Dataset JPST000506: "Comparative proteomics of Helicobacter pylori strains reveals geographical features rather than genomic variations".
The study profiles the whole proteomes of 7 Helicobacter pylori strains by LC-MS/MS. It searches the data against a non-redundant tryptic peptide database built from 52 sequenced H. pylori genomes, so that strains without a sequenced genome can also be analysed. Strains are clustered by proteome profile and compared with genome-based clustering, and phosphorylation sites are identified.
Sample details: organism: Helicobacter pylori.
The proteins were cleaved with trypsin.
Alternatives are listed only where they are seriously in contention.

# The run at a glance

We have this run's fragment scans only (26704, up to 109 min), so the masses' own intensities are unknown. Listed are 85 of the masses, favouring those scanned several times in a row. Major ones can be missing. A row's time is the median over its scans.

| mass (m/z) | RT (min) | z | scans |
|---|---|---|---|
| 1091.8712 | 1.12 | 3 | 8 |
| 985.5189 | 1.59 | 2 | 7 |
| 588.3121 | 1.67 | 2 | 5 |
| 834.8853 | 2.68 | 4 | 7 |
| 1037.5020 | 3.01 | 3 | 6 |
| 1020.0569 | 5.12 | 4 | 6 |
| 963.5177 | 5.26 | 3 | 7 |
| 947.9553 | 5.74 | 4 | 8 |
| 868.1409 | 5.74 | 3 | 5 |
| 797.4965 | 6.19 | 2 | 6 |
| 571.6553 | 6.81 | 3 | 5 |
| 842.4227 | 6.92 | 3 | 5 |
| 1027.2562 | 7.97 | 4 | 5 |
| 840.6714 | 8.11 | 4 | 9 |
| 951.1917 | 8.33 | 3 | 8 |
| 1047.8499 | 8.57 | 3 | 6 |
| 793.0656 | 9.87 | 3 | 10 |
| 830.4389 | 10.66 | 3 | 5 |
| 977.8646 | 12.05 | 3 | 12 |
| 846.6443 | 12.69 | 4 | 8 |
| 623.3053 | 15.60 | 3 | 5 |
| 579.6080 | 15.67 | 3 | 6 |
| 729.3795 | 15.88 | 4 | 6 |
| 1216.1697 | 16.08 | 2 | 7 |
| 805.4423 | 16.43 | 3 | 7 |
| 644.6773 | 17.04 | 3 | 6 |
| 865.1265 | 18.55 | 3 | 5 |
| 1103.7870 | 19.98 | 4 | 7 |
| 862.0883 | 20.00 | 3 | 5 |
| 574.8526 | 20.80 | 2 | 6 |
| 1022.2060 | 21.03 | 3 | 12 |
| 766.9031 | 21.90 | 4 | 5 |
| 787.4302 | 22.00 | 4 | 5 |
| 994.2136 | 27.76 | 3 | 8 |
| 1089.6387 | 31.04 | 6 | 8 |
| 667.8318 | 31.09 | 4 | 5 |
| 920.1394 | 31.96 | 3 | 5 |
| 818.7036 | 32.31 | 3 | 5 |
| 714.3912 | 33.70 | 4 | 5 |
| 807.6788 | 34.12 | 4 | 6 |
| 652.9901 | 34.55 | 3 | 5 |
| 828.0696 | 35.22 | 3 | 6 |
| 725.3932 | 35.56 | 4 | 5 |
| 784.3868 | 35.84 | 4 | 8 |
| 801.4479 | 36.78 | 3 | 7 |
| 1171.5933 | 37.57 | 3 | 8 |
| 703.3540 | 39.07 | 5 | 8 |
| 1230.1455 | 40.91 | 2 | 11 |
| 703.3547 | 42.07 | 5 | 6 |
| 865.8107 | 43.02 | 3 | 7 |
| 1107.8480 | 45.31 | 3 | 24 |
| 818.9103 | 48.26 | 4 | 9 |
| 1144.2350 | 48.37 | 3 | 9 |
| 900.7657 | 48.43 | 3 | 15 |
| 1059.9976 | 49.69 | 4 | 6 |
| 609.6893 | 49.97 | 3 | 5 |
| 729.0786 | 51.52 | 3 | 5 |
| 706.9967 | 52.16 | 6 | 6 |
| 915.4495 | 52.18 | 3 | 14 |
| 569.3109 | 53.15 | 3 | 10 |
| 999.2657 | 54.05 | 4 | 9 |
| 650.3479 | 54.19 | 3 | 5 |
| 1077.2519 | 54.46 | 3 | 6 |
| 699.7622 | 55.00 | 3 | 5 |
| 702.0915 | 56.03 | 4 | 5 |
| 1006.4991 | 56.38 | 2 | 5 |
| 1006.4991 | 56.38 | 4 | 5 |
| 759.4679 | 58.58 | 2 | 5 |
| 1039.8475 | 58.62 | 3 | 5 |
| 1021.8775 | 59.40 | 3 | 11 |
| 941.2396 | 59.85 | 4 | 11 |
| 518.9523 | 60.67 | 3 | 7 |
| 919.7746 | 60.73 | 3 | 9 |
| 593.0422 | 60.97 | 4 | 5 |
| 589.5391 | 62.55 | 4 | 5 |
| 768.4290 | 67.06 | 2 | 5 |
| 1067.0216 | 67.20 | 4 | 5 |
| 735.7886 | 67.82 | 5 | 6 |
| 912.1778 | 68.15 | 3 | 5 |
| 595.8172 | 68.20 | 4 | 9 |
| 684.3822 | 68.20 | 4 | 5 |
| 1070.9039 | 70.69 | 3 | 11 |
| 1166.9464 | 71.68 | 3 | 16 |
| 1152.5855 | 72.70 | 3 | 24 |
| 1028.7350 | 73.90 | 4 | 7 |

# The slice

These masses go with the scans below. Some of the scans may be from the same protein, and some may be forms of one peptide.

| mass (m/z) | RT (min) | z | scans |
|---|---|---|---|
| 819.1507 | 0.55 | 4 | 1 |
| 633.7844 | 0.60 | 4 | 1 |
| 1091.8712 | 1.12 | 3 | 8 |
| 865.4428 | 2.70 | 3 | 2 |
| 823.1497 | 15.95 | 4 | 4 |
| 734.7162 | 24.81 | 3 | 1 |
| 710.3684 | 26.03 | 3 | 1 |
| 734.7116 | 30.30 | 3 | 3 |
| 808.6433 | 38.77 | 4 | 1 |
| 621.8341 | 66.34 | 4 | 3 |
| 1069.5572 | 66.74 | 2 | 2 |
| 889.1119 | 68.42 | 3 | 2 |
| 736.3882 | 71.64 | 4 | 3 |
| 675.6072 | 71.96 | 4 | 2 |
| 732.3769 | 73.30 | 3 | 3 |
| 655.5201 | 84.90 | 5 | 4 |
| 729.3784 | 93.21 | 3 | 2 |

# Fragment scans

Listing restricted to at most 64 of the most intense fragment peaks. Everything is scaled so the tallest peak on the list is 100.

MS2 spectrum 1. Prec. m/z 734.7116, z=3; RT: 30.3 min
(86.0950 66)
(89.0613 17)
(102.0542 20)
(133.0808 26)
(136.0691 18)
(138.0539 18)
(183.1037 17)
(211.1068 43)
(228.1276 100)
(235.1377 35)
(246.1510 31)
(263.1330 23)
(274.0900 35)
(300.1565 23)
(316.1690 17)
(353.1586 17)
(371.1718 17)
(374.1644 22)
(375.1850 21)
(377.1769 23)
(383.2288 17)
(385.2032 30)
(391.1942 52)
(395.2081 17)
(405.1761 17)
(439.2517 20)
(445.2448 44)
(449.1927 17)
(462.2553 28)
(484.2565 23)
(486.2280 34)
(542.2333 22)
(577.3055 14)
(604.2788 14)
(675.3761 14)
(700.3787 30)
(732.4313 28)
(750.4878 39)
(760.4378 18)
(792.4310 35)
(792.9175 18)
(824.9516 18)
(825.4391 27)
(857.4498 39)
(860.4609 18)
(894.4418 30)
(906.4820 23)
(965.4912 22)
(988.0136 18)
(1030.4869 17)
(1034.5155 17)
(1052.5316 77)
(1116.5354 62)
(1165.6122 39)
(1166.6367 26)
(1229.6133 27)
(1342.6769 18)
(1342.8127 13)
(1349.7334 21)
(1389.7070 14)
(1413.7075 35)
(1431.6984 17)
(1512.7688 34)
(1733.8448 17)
Best hit: LNYVEAVALISAH(cam)IM(ox)EEAR
ID confidence: 65%
Could also be: LNYVEAVALISAHIM(ox)E(cam)EAR, 5%
Same sequence; the site is what is uncertain.
Source protein: Urease subunit alpha (ureA, P14916), if the peptide is right
Matched peaks for the leading candidate: 86.0950 immonium L/I; 102.0542 immonium E; 211.1068 b2-NH3; 228.1276 b2; 246.1510 y2; 300.1565 internal VEA; 353.1586 internal SAH(cam); 374.1644 b3-NH3; 375.1850 y3; 377.1769 internal NYV; 391.1942 b3; 486.2280 y4-H2O; 792.4310 y14(2+); 860.4609 b8; 894.4418 y7-CH4SO; 906.4820 y16(2+); 965.4912 y8-CH4SO; 988.0136 y17(2+); 1116.5354 y9; 1229.6133 y10; 1342.6769 y11; 1349.7334 y12-CH4SO; 1413.7075 y12; 1512.7688 y13

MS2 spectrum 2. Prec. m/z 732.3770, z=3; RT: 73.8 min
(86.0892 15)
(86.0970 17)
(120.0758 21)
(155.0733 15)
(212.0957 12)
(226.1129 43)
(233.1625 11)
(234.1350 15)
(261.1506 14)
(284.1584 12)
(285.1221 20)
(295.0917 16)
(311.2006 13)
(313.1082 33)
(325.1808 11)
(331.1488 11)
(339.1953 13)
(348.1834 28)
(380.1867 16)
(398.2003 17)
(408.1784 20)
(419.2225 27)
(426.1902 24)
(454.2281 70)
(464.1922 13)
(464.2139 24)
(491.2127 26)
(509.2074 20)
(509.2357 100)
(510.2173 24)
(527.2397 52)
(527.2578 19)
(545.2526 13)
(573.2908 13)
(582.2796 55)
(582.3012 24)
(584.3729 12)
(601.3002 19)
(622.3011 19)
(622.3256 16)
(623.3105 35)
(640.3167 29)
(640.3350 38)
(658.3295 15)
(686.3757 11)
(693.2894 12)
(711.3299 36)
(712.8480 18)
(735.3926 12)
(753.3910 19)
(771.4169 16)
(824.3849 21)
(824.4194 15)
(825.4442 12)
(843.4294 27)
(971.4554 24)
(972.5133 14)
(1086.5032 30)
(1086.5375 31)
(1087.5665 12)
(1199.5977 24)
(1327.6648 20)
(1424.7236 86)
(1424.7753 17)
Best hit: (cam)-EGSLTLIPGALDFLEYANSK
ID confidence: 55%
Could also be: E(cam)GSLTLIPGALDFLEYANSK, 15%
Same sequence; the site is what is uncertain.
Source protein: 5'-nucleotidase, lipoprotein e(P4) family (HGK51_06145, A0ABD7CDB6), if the peptide is right
Matched peaks for the leading candidate: 86.0970 immonium L/I; 226.1129 internal PGA; 234.1350 y2; 313.1082 b3-H2O; 331.1488 y3-NH3; 339.1953 internal IPGA; 348.1834 y3; 419.2225 y4; 426.1902 b4-H2O; 454.2281 internal PGALD; 527.2397 b5-H2O; 545.2526 b5; 582.2796 y5; 601.3002 internal PGALDF; 640.3350 b6-H2O; 658.3295 b6; 693.2894 y6-H2O; 711.3299 y6; 712.8480 y13(2+); 753.3910 b7-H2O; 771.4169 b7; 824.4194 y7; 971.4554 y8; 1086.5032 y9; 1199.5977 y10; 1327.6648 y12; 1424.7236 y13

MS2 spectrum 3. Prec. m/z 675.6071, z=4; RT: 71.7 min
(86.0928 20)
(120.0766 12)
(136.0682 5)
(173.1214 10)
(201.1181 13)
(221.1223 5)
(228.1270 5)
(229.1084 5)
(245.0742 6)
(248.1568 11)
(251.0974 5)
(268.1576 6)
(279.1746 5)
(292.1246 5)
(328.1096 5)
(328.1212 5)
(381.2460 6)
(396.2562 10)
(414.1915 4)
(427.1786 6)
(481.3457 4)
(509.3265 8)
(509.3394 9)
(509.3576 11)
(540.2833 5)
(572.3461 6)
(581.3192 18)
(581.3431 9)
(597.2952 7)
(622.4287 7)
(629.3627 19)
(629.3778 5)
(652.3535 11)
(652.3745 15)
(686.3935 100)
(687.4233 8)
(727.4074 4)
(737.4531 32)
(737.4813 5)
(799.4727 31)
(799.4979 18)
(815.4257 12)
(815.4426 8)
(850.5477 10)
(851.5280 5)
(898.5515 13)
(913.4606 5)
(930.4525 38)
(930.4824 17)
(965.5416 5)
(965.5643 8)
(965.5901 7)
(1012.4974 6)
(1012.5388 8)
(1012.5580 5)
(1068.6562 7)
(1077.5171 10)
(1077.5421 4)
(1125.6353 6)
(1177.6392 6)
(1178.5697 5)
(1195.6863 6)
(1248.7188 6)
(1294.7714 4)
Best hit: KPAVILDLDETVLNTFDYAGYLTK
ID confidence: 99%
Source protein: a variant or close relative of 5'-nucleotidase, lipoprotein e(P4) family (HGK51_06145, A0ABD7CDB6)
Matched peaks: 248.1568 y2; 279.1746 b3-H2O; 292.1246 internal YAG; 381.2460 internal PAVI; 396.2562 b4; 481.3457 a5; 509.3394 b5; 581.3192 y5; 622.4287 b6; 652.3745 y6; 737.4531 b7; 815.4257 y7; 850.5477 b8; 913.4606 y8-NH3; 930.4525 y8; 965.5643 b9; 1077.5171 y9; 1077.5421 b10-NH3; 1177.6392 b11-H2O; 1178.5697 y10; 1195.6863 b11; 1294.7714 b12

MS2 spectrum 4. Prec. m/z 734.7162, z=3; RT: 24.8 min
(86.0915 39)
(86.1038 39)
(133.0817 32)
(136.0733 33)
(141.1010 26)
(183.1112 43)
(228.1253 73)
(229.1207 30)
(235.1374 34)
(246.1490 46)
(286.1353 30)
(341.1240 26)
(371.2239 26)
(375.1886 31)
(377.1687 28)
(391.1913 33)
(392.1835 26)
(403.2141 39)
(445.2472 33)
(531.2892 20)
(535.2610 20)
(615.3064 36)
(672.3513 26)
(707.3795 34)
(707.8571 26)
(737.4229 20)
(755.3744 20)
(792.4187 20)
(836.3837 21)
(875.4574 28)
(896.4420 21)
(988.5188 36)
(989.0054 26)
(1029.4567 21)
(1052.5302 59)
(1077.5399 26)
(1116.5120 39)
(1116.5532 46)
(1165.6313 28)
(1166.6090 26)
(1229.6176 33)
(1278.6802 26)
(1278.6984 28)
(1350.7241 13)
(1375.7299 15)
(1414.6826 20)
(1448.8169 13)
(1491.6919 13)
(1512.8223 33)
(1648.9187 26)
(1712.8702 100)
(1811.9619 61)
Best hit: LNYVEAVALISAH(cam)IM(ox)EEAR
ID confidence: 50%
Could also be: LNYVEAVALISAHIM(ox)E(cam)EAR, 15%
Same sequence; the site is what is uncertain.
Source protein: Urease subunit alpha (ureA, P14916), if the peptide is right
Matched peaks for the leading candidate: 136.0733 immonium Y; 228.1253 b2; 229.1207 y2-NH3; 246.1490 y2; 375.1886 y3; 391.1913 b3; 392.1835 internal YVE; 615.3064 y10(2+); 672.3513 b6-H2O; 707.3795 y12(2+); 792.4187 y14(2+); 1029.4567 y8; 1052.5302 y9-CH4SO; 1116.5120 y9; 1229.6176 y10; 1278.6802 y11-CH4SO; 1512.8223 y13; 1712.8702 y15; 1811.9619 y16

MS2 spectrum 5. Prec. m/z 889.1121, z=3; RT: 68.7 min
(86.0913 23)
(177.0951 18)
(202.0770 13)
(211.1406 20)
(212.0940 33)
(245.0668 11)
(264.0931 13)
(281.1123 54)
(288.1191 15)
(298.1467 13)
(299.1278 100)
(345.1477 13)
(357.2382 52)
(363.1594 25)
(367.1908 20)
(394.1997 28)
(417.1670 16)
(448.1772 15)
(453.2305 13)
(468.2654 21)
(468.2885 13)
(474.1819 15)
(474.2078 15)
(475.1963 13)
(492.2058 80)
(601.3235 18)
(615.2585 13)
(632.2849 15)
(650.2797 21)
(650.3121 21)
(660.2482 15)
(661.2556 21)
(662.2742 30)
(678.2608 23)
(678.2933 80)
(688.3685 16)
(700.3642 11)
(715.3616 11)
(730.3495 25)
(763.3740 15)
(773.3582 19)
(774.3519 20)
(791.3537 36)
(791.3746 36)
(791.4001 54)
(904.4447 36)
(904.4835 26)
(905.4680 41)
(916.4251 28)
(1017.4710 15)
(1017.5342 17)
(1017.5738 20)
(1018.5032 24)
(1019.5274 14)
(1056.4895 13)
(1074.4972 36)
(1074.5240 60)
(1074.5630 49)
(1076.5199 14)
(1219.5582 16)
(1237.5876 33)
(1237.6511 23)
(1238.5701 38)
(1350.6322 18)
Best hit: (cam)-FGTEWIILPNSLYGTWEDEPIK
ID confidence: 45%
Could also be: (cam)-FGTEWIILPNSLYGTWEDEPLK, 25%
Mass alone cannot separate the I and L versions.
Source protein: 5'-nucleotidase, lipoprotein e(P4) family (HGK51_06145, A0ABD7CDB6), if the peptide is right
Matched peaks for the leading candidate: 177.0951 a1; 288.1191 internal GTE; 299.1278 internal PNS; 345.1477 b3-H2O; 357.2382 y3; 363.1594 b3; 417.1670 internal TEW; 468.2885 y4-H2O; 474.2078 b4-H2O; 492.2058 b4; 601.3235 y5; 650.2797 a5; 660.2482 b5-H2O; 678.2933 b5; 730.3495 y6; 763.3740 a6; 773.3582 b6-H2O; 791.3746 b6; 904.4447 b7; 916.4251 y7; 1017.4710 y8; 1017.5342 b8; 1056.4895 y9-H2O; 1074.4972 y9; 1219.5582 y10-H2O; 1237.5876 y10; 1350.6322 y11

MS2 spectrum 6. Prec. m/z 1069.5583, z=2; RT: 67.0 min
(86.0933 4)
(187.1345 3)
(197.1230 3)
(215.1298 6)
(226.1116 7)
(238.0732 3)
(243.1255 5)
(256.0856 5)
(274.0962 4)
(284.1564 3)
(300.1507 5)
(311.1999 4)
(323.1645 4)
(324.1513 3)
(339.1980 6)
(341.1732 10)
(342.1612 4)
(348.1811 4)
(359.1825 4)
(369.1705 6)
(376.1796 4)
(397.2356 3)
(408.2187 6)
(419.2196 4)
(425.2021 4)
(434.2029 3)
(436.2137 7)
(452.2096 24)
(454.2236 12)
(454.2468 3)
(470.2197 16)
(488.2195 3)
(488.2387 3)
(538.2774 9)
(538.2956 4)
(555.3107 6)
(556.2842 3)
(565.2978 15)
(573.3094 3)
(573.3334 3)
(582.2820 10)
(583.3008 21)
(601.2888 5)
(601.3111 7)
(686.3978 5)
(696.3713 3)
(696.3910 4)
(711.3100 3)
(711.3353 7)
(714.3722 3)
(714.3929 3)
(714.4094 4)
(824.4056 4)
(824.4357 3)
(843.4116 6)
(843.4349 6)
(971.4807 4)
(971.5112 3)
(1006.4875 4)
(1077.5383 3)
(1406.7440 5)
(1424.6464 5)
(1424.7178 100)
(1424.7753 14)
Best hit: EGSLTLIPGALDFLEYANSK
ID confidence: 99%
Source protein: 5'-nucleotidase, lipoprotein e(P4) family (HGK51_06145, A0ABD7CDB6)
Matched peaks: 86.0933 immonium L/I; 226.1116 internal PGA; 256.0856 b3-H2O; 274.0962 b3; 300.1507 internal ALD; 339.1980 internal IPGA; 348.1811 y3; 359.1825 internal GSLT; 369.1705 b4-H2O; 376.1796 internal LDF; 419.2196 y4; 454.2236 internal PGALD; 470.2197 b5-H2O; 488.2387 b5; 573.3094 a6; 582.2820 y5; 583.3008 b6-H2O; 601.2888 internal PGALDF; 601.3111 b6; 686.3978 a7; 696.3910 b7-H2O; 711.3353 y6; 714.4094 b7; 824.4056 y7; 971.4807 y8; 1406.7440 y13-H2O; 1424.7178 y13

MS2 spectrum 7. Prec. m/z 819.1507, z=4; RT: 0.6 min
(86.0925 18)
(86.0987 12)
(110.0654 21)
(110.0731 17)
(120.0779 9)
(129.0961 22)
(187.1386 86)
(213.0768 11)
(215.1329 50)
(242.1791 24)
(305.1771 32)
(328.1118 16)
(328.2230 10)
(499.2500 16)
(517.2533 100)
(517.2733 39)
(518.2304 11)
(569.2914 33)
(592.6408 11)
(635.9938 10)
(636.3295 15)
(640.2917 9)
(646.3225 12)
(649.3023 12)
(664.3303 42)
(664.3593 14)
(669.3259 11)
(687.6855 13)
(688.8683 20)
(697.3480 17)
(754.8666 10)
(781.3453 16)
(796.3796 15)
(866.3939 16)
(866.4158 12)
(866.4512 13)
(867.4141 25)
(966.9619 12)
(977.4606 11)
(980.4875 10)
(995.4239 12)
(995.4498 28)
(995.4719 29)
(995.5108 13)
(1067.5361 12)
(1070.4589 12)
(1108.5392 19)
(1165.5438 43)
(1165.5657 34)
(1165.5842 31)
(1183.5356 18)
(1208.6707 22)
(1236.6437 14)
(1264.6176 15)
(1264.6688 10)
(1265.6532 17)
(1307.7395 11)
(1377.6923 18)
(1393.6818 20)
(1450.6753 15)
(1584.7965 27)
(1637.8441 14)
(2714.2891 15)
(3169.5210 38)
Best hit: unassigned

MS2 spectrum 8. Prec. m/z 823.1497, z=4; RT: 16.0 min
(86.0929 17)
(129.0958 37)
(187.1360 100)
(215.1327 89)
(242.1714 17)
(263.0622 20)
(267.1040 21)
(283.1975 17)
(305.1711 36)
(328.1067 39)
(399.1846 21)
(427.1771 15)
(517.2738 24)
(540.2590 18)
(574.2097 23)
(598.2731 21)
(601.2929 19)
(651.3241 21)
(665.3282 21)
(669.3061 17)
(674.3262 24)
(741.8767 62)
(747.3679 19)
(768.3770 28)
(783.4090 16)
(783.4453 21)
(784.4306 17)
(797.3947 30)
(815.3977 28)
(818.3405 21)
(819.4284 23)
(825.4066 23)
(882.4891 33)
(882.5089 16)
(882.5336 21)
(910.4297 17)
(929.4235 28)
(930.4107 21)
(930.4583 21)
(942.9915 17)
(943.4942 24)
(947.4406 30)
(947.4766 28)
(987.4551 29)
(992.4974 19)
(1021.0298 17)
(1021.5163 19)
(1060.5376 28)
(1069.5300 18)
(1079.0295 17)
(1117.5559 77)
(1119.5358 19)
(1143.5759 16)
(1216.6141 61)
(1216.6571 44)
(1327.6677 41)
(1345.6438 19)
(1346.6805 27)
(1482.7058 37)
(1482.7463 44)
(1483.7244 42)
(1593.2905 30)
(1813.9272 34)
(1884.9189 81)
Best hit: TLLKPDDVM(ox)DGVASMIHEVGIEAM(cam)FPDGTK
ID confidence: 25%
Could also be: TLLKPDDVMDGVASM(ox)IHEVGIEAM(cam)FPDGTK, 5%
Same sequence; the site is what is uncertain.
Source protein: Urease subunit alpha (ureA, P14916), if the peptide is right
Matched peaks for the leading candidate: 86.0929 immonium L/I; 187.1360 a2; 215.1327 b2; 305.1711 y3; 517.2738 y5; 601.2929 b11(2+); 783.4090 b7; 882.4891 b8; 1119.5358 b21(2+); 1813.9272 y16-H2O

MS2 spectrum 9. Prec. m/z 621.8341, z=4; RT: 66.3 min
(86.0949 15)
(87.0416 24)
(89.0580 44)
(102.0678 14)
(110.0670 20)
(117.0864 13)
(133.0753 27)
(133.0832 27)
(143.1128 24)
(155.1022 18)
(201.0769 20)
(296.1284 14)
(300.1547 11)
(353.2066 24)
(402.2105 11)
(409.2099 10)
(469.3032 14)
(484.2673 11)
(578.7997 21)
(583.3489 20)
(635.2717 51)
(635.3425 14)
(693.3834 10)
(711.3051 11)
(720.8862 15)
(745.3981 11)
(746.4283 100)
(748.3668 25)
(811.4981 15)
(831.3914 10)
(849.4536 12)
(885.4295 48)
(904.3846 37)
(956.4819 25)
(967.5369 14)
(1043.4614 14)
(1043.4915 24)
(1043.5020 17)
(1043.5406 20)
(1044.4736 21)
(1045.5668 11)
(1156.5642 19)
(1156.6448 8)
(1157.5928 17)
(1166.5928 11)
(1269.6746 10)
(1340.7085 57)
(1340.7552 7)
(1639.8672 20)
Best hit: (cam)-GIKLNYVEAVALISAHIMEEAR
ID confidence: 55%
Could also be: GIK(cam)LNYVEAVALISAHIMEEAR, 15%
Same sequence; the site is what is uncertain.
Source protein: Urease subunit alpha (ureA, P14916), if the peptide is right
Matched peaks for the leading candidate: 86.0949 immonium L/I; 300.1547 internal VEA; 469.3032 b4; 578.7997 y10(2+); 583.3489 b5; 635.2717 y5; 635.3425 y11(2+); 746.4283 b6; 748.3668 y6; 885.4295 y7; 956.4819 y8; 1043.4915 y9; 1045.5668 b9; 1156.5642 y10; 1269.6746 y11; 1340.7085 y12; 1639.8672 y15

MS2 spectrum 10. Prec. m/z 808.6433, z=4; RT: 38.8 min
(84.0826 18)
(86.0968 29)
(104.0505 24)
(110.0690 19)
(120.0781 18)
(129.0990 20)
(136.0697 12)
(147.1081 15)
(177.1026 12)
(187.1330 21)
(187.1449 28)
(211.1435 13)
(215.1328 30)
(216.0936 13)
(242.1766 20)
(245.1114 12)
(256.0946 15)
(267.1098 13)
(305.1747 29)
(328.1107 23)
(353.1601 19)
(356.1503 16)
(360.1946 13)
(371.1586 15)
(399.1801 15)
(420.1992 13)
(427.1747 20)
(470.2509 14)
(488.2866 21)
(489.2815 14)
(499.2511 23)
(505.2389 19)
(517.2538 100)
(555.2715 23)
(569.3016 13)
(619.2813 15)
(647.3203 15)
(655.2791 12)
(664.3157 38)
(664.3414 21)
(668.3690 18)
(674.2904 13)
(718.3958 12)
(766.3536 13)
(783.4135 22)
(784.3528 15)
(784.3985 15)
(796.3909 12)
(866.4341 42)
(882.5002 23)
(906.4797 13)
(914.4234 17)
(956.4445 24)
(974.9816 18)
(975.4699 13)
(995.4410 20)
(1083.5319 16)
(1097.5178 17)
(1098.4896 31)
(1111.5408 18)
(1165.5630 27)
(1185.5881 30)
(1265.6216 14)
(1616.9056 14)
Best hit: TLLKPNDVMDGVASM(ox)IHEVGIEAMFPDGTK
ID confidence: 55%
Could also be: TLLKPNDVM(ox)DGVASMIHEVGIEAMFPDGTK, 35%
Same sequence; the site is what is uncertain.
Source protein: a variant or close relative of Urease subunit alpha (ureA, P14916)
Matched peaks for the leading candidate: 84.0826 immonium K-NH3; 86.0968 immonium L/I; 104.0505 immonium M; 110.0690 immonium H; 120.0781 immonium F; 129.0990 y1-H2O; 147.1081 y1; 187.1449 a2; 215.1328 b2; 267.1098 internal HE; 305.1747 y3; 420.1992 y4; 499.2511 y5-H2O; 517.2538 y5; 555.2715 b10-H2O(2+); 647.3203 y6-NH3; 664.3414 y6; 784.3528 y22(3+); 866.4341 y8; 974.9816 y18(2+); 975.4699 b18-H2O(2+); 995.4410 y9; 1165.5630 y11; 1265.6216 b12-H2O

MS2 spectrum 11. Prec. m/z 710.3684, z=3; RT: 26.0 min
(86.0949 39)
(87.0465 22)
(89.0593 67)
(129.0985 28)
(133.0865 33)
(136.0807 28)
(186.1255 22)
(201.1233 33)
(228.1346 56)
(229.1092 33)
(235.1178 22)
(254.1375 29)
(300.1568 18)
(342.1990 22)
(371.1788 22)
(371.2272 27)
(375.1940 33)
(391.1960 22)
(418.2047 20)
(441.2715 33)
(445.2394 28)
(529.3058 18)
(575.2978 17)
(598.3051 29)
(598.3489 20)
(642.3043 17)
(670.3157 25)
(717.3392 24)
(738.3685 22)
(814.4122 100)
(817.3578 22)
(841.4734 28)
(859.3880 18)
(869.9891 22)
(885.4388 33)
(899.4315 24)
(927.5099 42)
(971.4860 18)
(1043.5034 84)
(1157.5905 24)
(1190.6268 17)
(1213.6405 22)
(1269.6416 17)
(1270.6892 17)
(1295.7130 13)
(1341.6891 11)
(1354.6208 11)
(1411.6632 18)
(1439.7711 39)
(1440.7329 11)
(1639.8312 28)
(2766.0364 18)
Best hit: LNYVEAVALISAHIMEEAR
ID confidence: 90%
Source protein: Urease subunit alpha (ureA, P14916)
Matched peaks: 86.0949 immonium L/I; 228.1346 b2; 300.1568 internal VEA; 375.1940 y3; 391.1960 b3; 869.9891 y16(2+); 885.4388 y7; 1043.5034 y9; 1269.6416 y11; 1439.7711 y13; 1639.8312 y15

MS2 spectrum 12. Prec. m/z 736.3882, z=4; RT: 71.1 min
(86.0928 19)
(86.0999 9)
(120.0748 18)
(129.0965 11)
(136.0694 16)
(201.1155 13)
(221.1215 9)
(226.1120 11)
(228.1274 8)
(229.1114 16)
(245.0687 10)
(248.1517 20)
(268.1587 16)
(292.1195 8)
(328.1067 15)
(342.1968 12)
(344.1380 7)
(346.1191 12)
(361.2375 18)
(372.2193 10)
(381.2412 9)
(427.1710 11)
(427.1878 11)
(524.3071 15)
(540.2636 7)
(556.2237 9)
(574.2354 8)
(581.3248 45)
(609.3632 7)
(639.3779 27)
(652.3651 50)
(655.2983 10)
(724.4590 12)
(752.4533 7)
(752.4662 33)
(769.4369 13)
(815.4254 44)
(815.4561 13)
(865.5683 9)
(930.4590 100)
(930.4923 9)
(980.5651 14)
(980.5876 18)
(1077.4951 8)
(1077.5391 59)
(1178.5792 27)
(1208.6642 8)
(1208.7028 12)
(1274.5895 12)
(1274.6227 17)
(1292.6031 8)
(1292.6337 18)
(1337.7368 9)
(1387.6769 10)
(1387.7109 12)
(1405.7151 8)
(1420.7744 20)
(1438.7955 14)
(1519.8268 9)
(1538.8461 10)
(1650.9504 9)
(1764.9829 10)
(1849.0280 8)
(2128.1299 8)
Relative to scan 3, the neutral mass is about 243.12 Da heavier. The peaks in common include scan 3's y2, y5, y6, y7, y8, y9 and y10. Shifted by that mass: that scan's b4 to 639.3779 (b6 here), b5 to 752.4662 (b7 here), b6 to 865.5683 (b8 here), b7 to 980.5876 (b9 here), b9 to 1208.7028 (b11 here).
Best hit: DKKPAVILDLDETVLNTFDYAGYLTK
ID confidence: 99%
Source protein: a variant or close relative of 5'-nucleotidase, lipoprotein e(P4) family (HGK51_06145, A0ABD7CDB6)
Matched peaks: 226.1120 b2-H2O; 248.1517 y2; 361.2375 y3; 372.2193 b3; 524.3071 y4; 581.3248 y5; 609.3632 internal PAVILD; 639.3779 b6; 652.3651 y6; 752.4662 b7; 769.4369 b14(2+); 815.4254 y7; 865.5683 b8; 930.4590 y8; 980.5876 b9; 1077.5391 y9; 1178.5792 y10; 1208.7028 b11; 1274.5895 y11-H2O; 1292.6031 y11; 1337.7368 b12; 1387.6769 y12-H2O; 1405.7151 y12; 1420.7744 b13-H2O; 1438.7955 b13; 1519.8268 b14-H2O; 1650.9504 b15; 1764.9829 b16; 1849.0280 b17-NH3; 2128.1299 b19

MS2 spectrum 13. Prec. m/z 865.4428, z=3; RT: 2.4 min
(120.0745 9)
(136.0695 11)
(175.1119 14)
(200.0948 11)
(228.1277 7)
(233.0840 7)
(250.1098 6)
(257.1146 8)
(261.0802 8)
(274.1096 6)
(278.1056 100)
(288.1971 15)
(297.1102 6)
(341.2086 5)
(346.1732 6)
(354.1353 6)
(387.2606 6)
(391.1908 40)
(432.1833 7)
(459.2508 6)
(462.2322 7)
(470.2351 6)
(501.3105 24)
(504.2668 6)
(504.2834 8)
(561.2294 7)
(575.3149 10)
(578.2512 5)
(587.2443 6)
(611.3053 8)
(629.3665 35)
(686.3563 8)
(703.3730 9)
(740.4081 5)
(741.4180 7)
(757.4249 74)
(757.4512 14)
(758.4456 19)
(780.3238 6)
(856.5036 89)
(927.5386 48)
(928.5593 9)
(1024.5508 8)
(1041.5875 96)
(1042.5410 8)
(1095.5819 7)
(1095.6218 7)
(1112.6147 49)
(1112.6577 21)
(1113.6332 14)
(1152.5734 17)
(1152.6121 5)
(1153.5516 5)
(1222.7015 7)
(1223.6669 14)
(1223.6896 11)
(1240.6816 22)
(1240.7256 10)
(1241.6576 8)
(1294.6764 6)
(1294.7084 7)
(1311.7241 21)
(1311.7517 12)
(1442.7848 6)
Best hit: YNILAQSGSFAMAQANAVQQNVLR
ID confidence: 99%
Source protein: Flagellin B (flaB, Q07911)
Matched peaks: 250.1098 a2; 261.0802 b2-NH3; 278.1056 b2; 288.1971 y2; 387.2606 y3; 391.1908 b3; 470.2351 internal VQQN; 501.3105 y4; 504.2834 b4; 575.3149 b5; 629.3665 y5; 686.3563 b6-NH3; 703.3730 b6; 740.4081 y6-NH3; 757.4249 y6; 856.5036 y7; 927.5386 y8; 1024.5508 y9-NH3; 1041.5875 y9; 1095.5819 y10-NH3; 1112.6147 y10; 1113.6332 y10 isotope; 1152.5734 b11; 1223.6669 y11-NH3; 1240.6816 y11; 1294.6764 y12-NH3; 1311.7241 y12; 1442.7848 y13

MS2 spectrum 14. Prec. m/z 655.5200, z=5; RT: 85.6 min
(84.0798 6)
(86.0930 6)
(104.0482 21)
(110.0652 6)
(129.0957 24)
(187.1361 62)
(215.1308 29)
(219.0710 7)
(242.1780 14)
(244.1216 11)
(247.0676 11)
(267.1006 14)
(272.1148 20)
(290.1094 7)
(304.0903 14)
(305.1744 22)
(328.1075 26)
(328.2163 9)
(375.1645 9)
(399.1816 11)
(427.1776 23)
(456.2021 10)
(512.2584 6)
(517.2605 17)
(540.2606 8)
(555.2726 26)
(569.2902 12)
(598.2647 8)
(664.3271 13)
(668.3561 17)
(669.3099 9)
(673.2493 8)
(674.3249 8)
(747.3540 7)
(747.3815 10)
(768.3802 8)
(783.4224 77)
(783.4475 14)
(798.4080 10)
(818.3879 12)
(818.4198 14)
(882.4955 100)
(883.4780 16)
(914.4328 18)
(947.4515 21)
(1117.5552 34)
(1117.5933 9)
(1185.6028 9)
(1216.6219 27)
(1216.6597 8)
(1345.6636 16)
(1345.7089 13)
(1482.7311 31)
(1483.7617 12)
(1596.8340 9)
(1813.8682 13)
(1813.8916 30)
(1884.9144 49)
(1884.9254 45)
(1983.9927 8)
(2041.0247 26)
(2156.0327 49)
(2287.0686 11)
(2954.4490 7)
Best hit: not identified

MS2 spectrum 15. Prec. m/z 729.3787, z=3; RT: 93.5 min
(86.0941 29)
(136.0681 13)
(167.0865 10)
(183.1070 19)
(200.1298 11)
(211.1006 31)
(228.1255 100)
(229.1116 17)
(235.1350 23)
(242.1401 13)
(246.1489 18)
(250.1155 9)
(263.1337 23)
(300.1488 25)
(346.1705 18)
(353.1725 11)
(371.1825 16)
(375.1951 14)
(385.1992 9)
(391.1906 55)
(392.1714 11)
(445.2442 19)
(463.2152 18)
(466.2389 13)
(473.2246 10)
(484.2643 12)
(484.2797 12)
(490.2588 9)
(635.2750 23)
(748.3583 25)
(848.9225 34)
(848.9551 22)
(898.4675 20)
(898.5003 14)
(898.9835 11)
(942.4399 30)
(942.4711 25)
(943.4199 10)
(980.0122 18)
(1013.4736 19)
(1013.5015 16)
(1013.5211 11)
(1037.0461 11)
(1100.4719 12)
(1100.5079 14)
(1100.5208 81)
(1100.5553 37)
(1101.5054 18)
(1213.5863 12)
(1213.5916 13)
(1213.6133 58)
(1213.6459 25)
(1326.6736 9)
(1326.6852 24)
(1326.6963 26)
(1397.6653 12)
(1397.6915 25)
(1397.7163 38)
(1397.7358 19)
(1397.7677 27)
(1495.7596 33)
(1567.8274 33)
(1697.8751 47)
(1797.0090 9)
Against scan 11, this peptide measures about 57.03 Da heavier. The peaks in common include that scan's b3 and y3. Moved by the same mass: scan 11's y9 to 1100.5208, y11 to 1326.6852.
Best hit: LNYVEAVALISAH(cam)IMEEAR
ID confidence: 90%
Source protein: Urease subunit alpha (ureA, P14916)
Matched peaks: 86.0941 immonium L/I; 200.1298 a2; 211.1006 b2-NH3; 228.1255 b2; 246.1489 y2; 263.1337 internal YV; 300.1488 internal VEA; 375.1951 y3; 391.1906 b3; 463.2152 y7-NH3(2+); 466.2389 internal ISAH(cam); 473.2246 b4-NH3; 490.2588 b4; 635.2750 y5; 748.3583 y6; 848.9225 y15(2+); 898.4675 y16(2+); 898.9835 y16(2+) isotope; 942.4399 y7; 980.0122 y17(2+); 1013.4736 y8; 1037.0461 y18(2+); 1100.5208 y9; 1213.5916 y10; 1326.6852 y11; 1397.7163 y12; 1567.8274 y14

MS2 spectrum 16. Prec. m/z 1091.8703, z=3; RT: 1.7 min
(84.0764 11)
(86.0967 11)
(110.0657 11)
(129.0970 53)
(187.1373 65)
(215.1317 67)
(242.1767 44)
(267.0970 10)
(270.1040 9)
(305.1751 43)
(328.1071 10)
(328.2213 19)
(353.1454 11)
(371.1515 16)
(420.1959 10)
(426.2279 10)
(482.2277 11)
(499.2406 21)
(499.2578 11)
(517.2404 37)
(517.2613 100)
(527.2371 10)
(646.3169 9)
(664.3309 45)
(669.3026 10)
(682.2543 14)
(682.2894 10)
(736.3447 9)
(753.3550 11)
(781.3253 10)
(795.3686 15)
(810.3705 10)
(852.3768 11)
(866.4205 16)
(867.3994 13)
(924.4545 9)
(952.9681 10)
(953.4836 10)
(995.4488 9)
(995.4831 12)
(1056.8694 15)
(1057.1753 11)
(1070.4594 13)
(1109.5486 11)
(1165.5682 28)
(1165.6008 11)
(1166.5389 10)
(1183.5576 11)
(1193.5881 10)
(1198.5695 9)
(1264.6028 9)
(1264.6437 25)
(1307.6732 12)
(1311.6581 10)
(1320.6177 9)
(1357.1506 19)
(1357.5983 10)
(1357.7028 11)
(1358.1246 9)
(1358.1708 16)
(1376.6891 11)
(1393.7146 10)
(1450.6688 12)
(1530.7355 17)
Best hit: no peptide assigned

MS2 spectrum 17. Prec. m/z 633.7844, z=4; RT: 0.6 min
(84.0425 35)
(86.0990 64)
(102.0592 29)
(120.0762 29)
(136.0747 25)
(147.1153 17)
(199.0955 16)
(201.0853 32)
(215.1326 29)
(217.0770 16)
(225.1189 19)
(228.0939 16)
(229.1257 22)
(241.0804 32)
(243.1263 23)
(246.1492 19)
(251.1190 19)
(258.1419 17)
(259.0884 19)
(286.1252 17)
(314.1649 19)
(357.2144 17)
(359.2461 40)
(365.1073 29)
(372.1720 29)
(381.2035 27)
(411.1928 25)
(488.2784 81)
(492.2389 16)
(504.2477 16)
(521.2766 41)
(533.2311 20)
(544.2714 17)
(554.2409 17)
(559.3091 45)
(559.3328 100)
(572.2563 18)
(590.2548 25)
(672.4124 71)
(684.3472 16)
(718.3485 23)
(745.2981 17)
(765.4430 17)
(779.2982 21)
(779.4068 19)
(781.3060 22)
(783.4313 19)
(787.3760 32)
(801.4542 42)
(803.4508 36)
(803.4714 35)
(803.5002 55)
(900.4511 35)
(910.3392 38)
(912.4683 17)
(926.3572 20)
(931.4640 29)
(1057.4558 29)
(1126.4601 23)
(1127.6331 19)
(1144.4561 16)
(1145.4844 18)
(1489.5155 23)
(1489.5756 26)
Best hit: MFDSHYEFSSEELEEIAEIAR
ID confidence: 99%
Source protein: Oxygen-insensitive NADPH nitroreductase (rdxA, A0A1B4YC80)
Matched peaks: 84.0425 immonium E-H2O; 86.0990 immonium L/I; 102.0592 immonium E; 136.0747 immonium Y; 229.1257 y2-NH3; 246.1492 y2; 251.1190 a2; 359.2461 y3; 488.2784 y4; 559.3091 y5; 672.4124 y6; 745.2981 b12(2+); 781.3060 b6; 783.4313 y7-H2O; 801.4542 y7; 910.3392 b7; 912.4683 y8-H2O; 1057.4558 b8; 1126.4601 b9-H2O; 1144.4561 b9; 1489.5756 b12

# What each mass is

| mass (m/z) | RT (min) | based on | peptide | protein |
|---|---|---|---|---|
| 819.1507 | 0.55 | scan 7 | unlabelled | - |
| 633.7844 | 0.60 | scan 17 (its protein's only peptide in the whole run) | MFDSHYEFSSEELEEIAEIAR | rdxA (rests on one peptide) |
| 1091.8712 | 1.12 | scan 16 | unlabelled | - |
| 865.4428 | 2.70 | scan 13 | YNILAQSGSFAMAQANAVQQNVLR | flaB |
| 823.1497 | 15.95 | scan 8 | TLLKPDDVM(ox)DGVASMIHEVGIEAM(cam)FPDGTK (only a guess) | ureA, if the peptide is right |
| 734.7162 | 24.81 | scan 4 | LNYVEAVALISAH(cam)IM(ox)EEAR (uncertain) | ureA, if the peptide is right |
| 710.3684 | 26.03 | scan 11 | LNYVEAVALISAHIMEEAR | ureA |
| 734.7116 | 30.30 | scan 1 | LNYVEAVALISAH(cam)IM(ox)EEAR (uncertain) | ureA, if the peptide is right |
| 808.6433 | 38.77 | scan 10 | TLLKPNDVMDGVASM(ox)IHEVGIEAMFPDGTK (site uncertain) | a variant or close relative of ureA |
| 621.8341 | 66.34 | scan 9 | (cam)-GIKLNYVEAVALISAHIMEEAR (uncertain) | ureA, if the peptide is right |
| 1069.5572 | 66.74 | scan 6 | EGSLTLIPGALDFLEYANSK | 5'-nucleotidase, lipoprotein e(P4) family (A0ABD7CDB6) |
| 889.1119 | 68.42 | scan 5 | (cam)-FGTEWIILPNSLYGTWEDEPIK (only a guess) | 5'-nucleotidase, lipoprotein e(P4) family (A0ABD7CDB6), if the peptide is right |
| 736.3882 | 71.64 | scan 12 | DKKPAVILDLDETVLNTFDYAGYLTK | a variant or close relative of 5'-nucleotidase, lipoprotein e(P4) family (A0ABD7CDB6) |
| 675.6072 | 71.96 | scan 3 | KPAVILDLDETVLNTFDYAGYLTK | a variant or close relative of 5'-nucleotidase, lipoprotein e(P4) family (A0ABD7CDB6) |
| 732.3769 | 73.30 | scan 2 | (cam)-EGSLTLIPGALDFLEYANSK (uncertain) | 5'-nucleotidase, lipoprotein e(P4) family (A0ABD7CDB6), if the peptide is right |
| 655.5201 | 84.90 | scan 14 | unlabelled | - |
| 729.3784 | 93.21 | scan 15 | LNYVEAVALISAH(cam)IMEEAR | ureA |

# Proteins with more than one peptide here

- Scans 3, 6 and 12: 3 peptides of 5'-nucleotidase, lipoprotein e(P4) family (HGK51_06145, A0ABD7CDB6) or of its close relatives. Scans 2 and 5 may belong here too.
- Scans 10, 11 and 15: 2 peptides of Urease subunit alpha (ureA, P14916) or of its close relatives. Scans 1, 4, 8 and 9 may belong here too.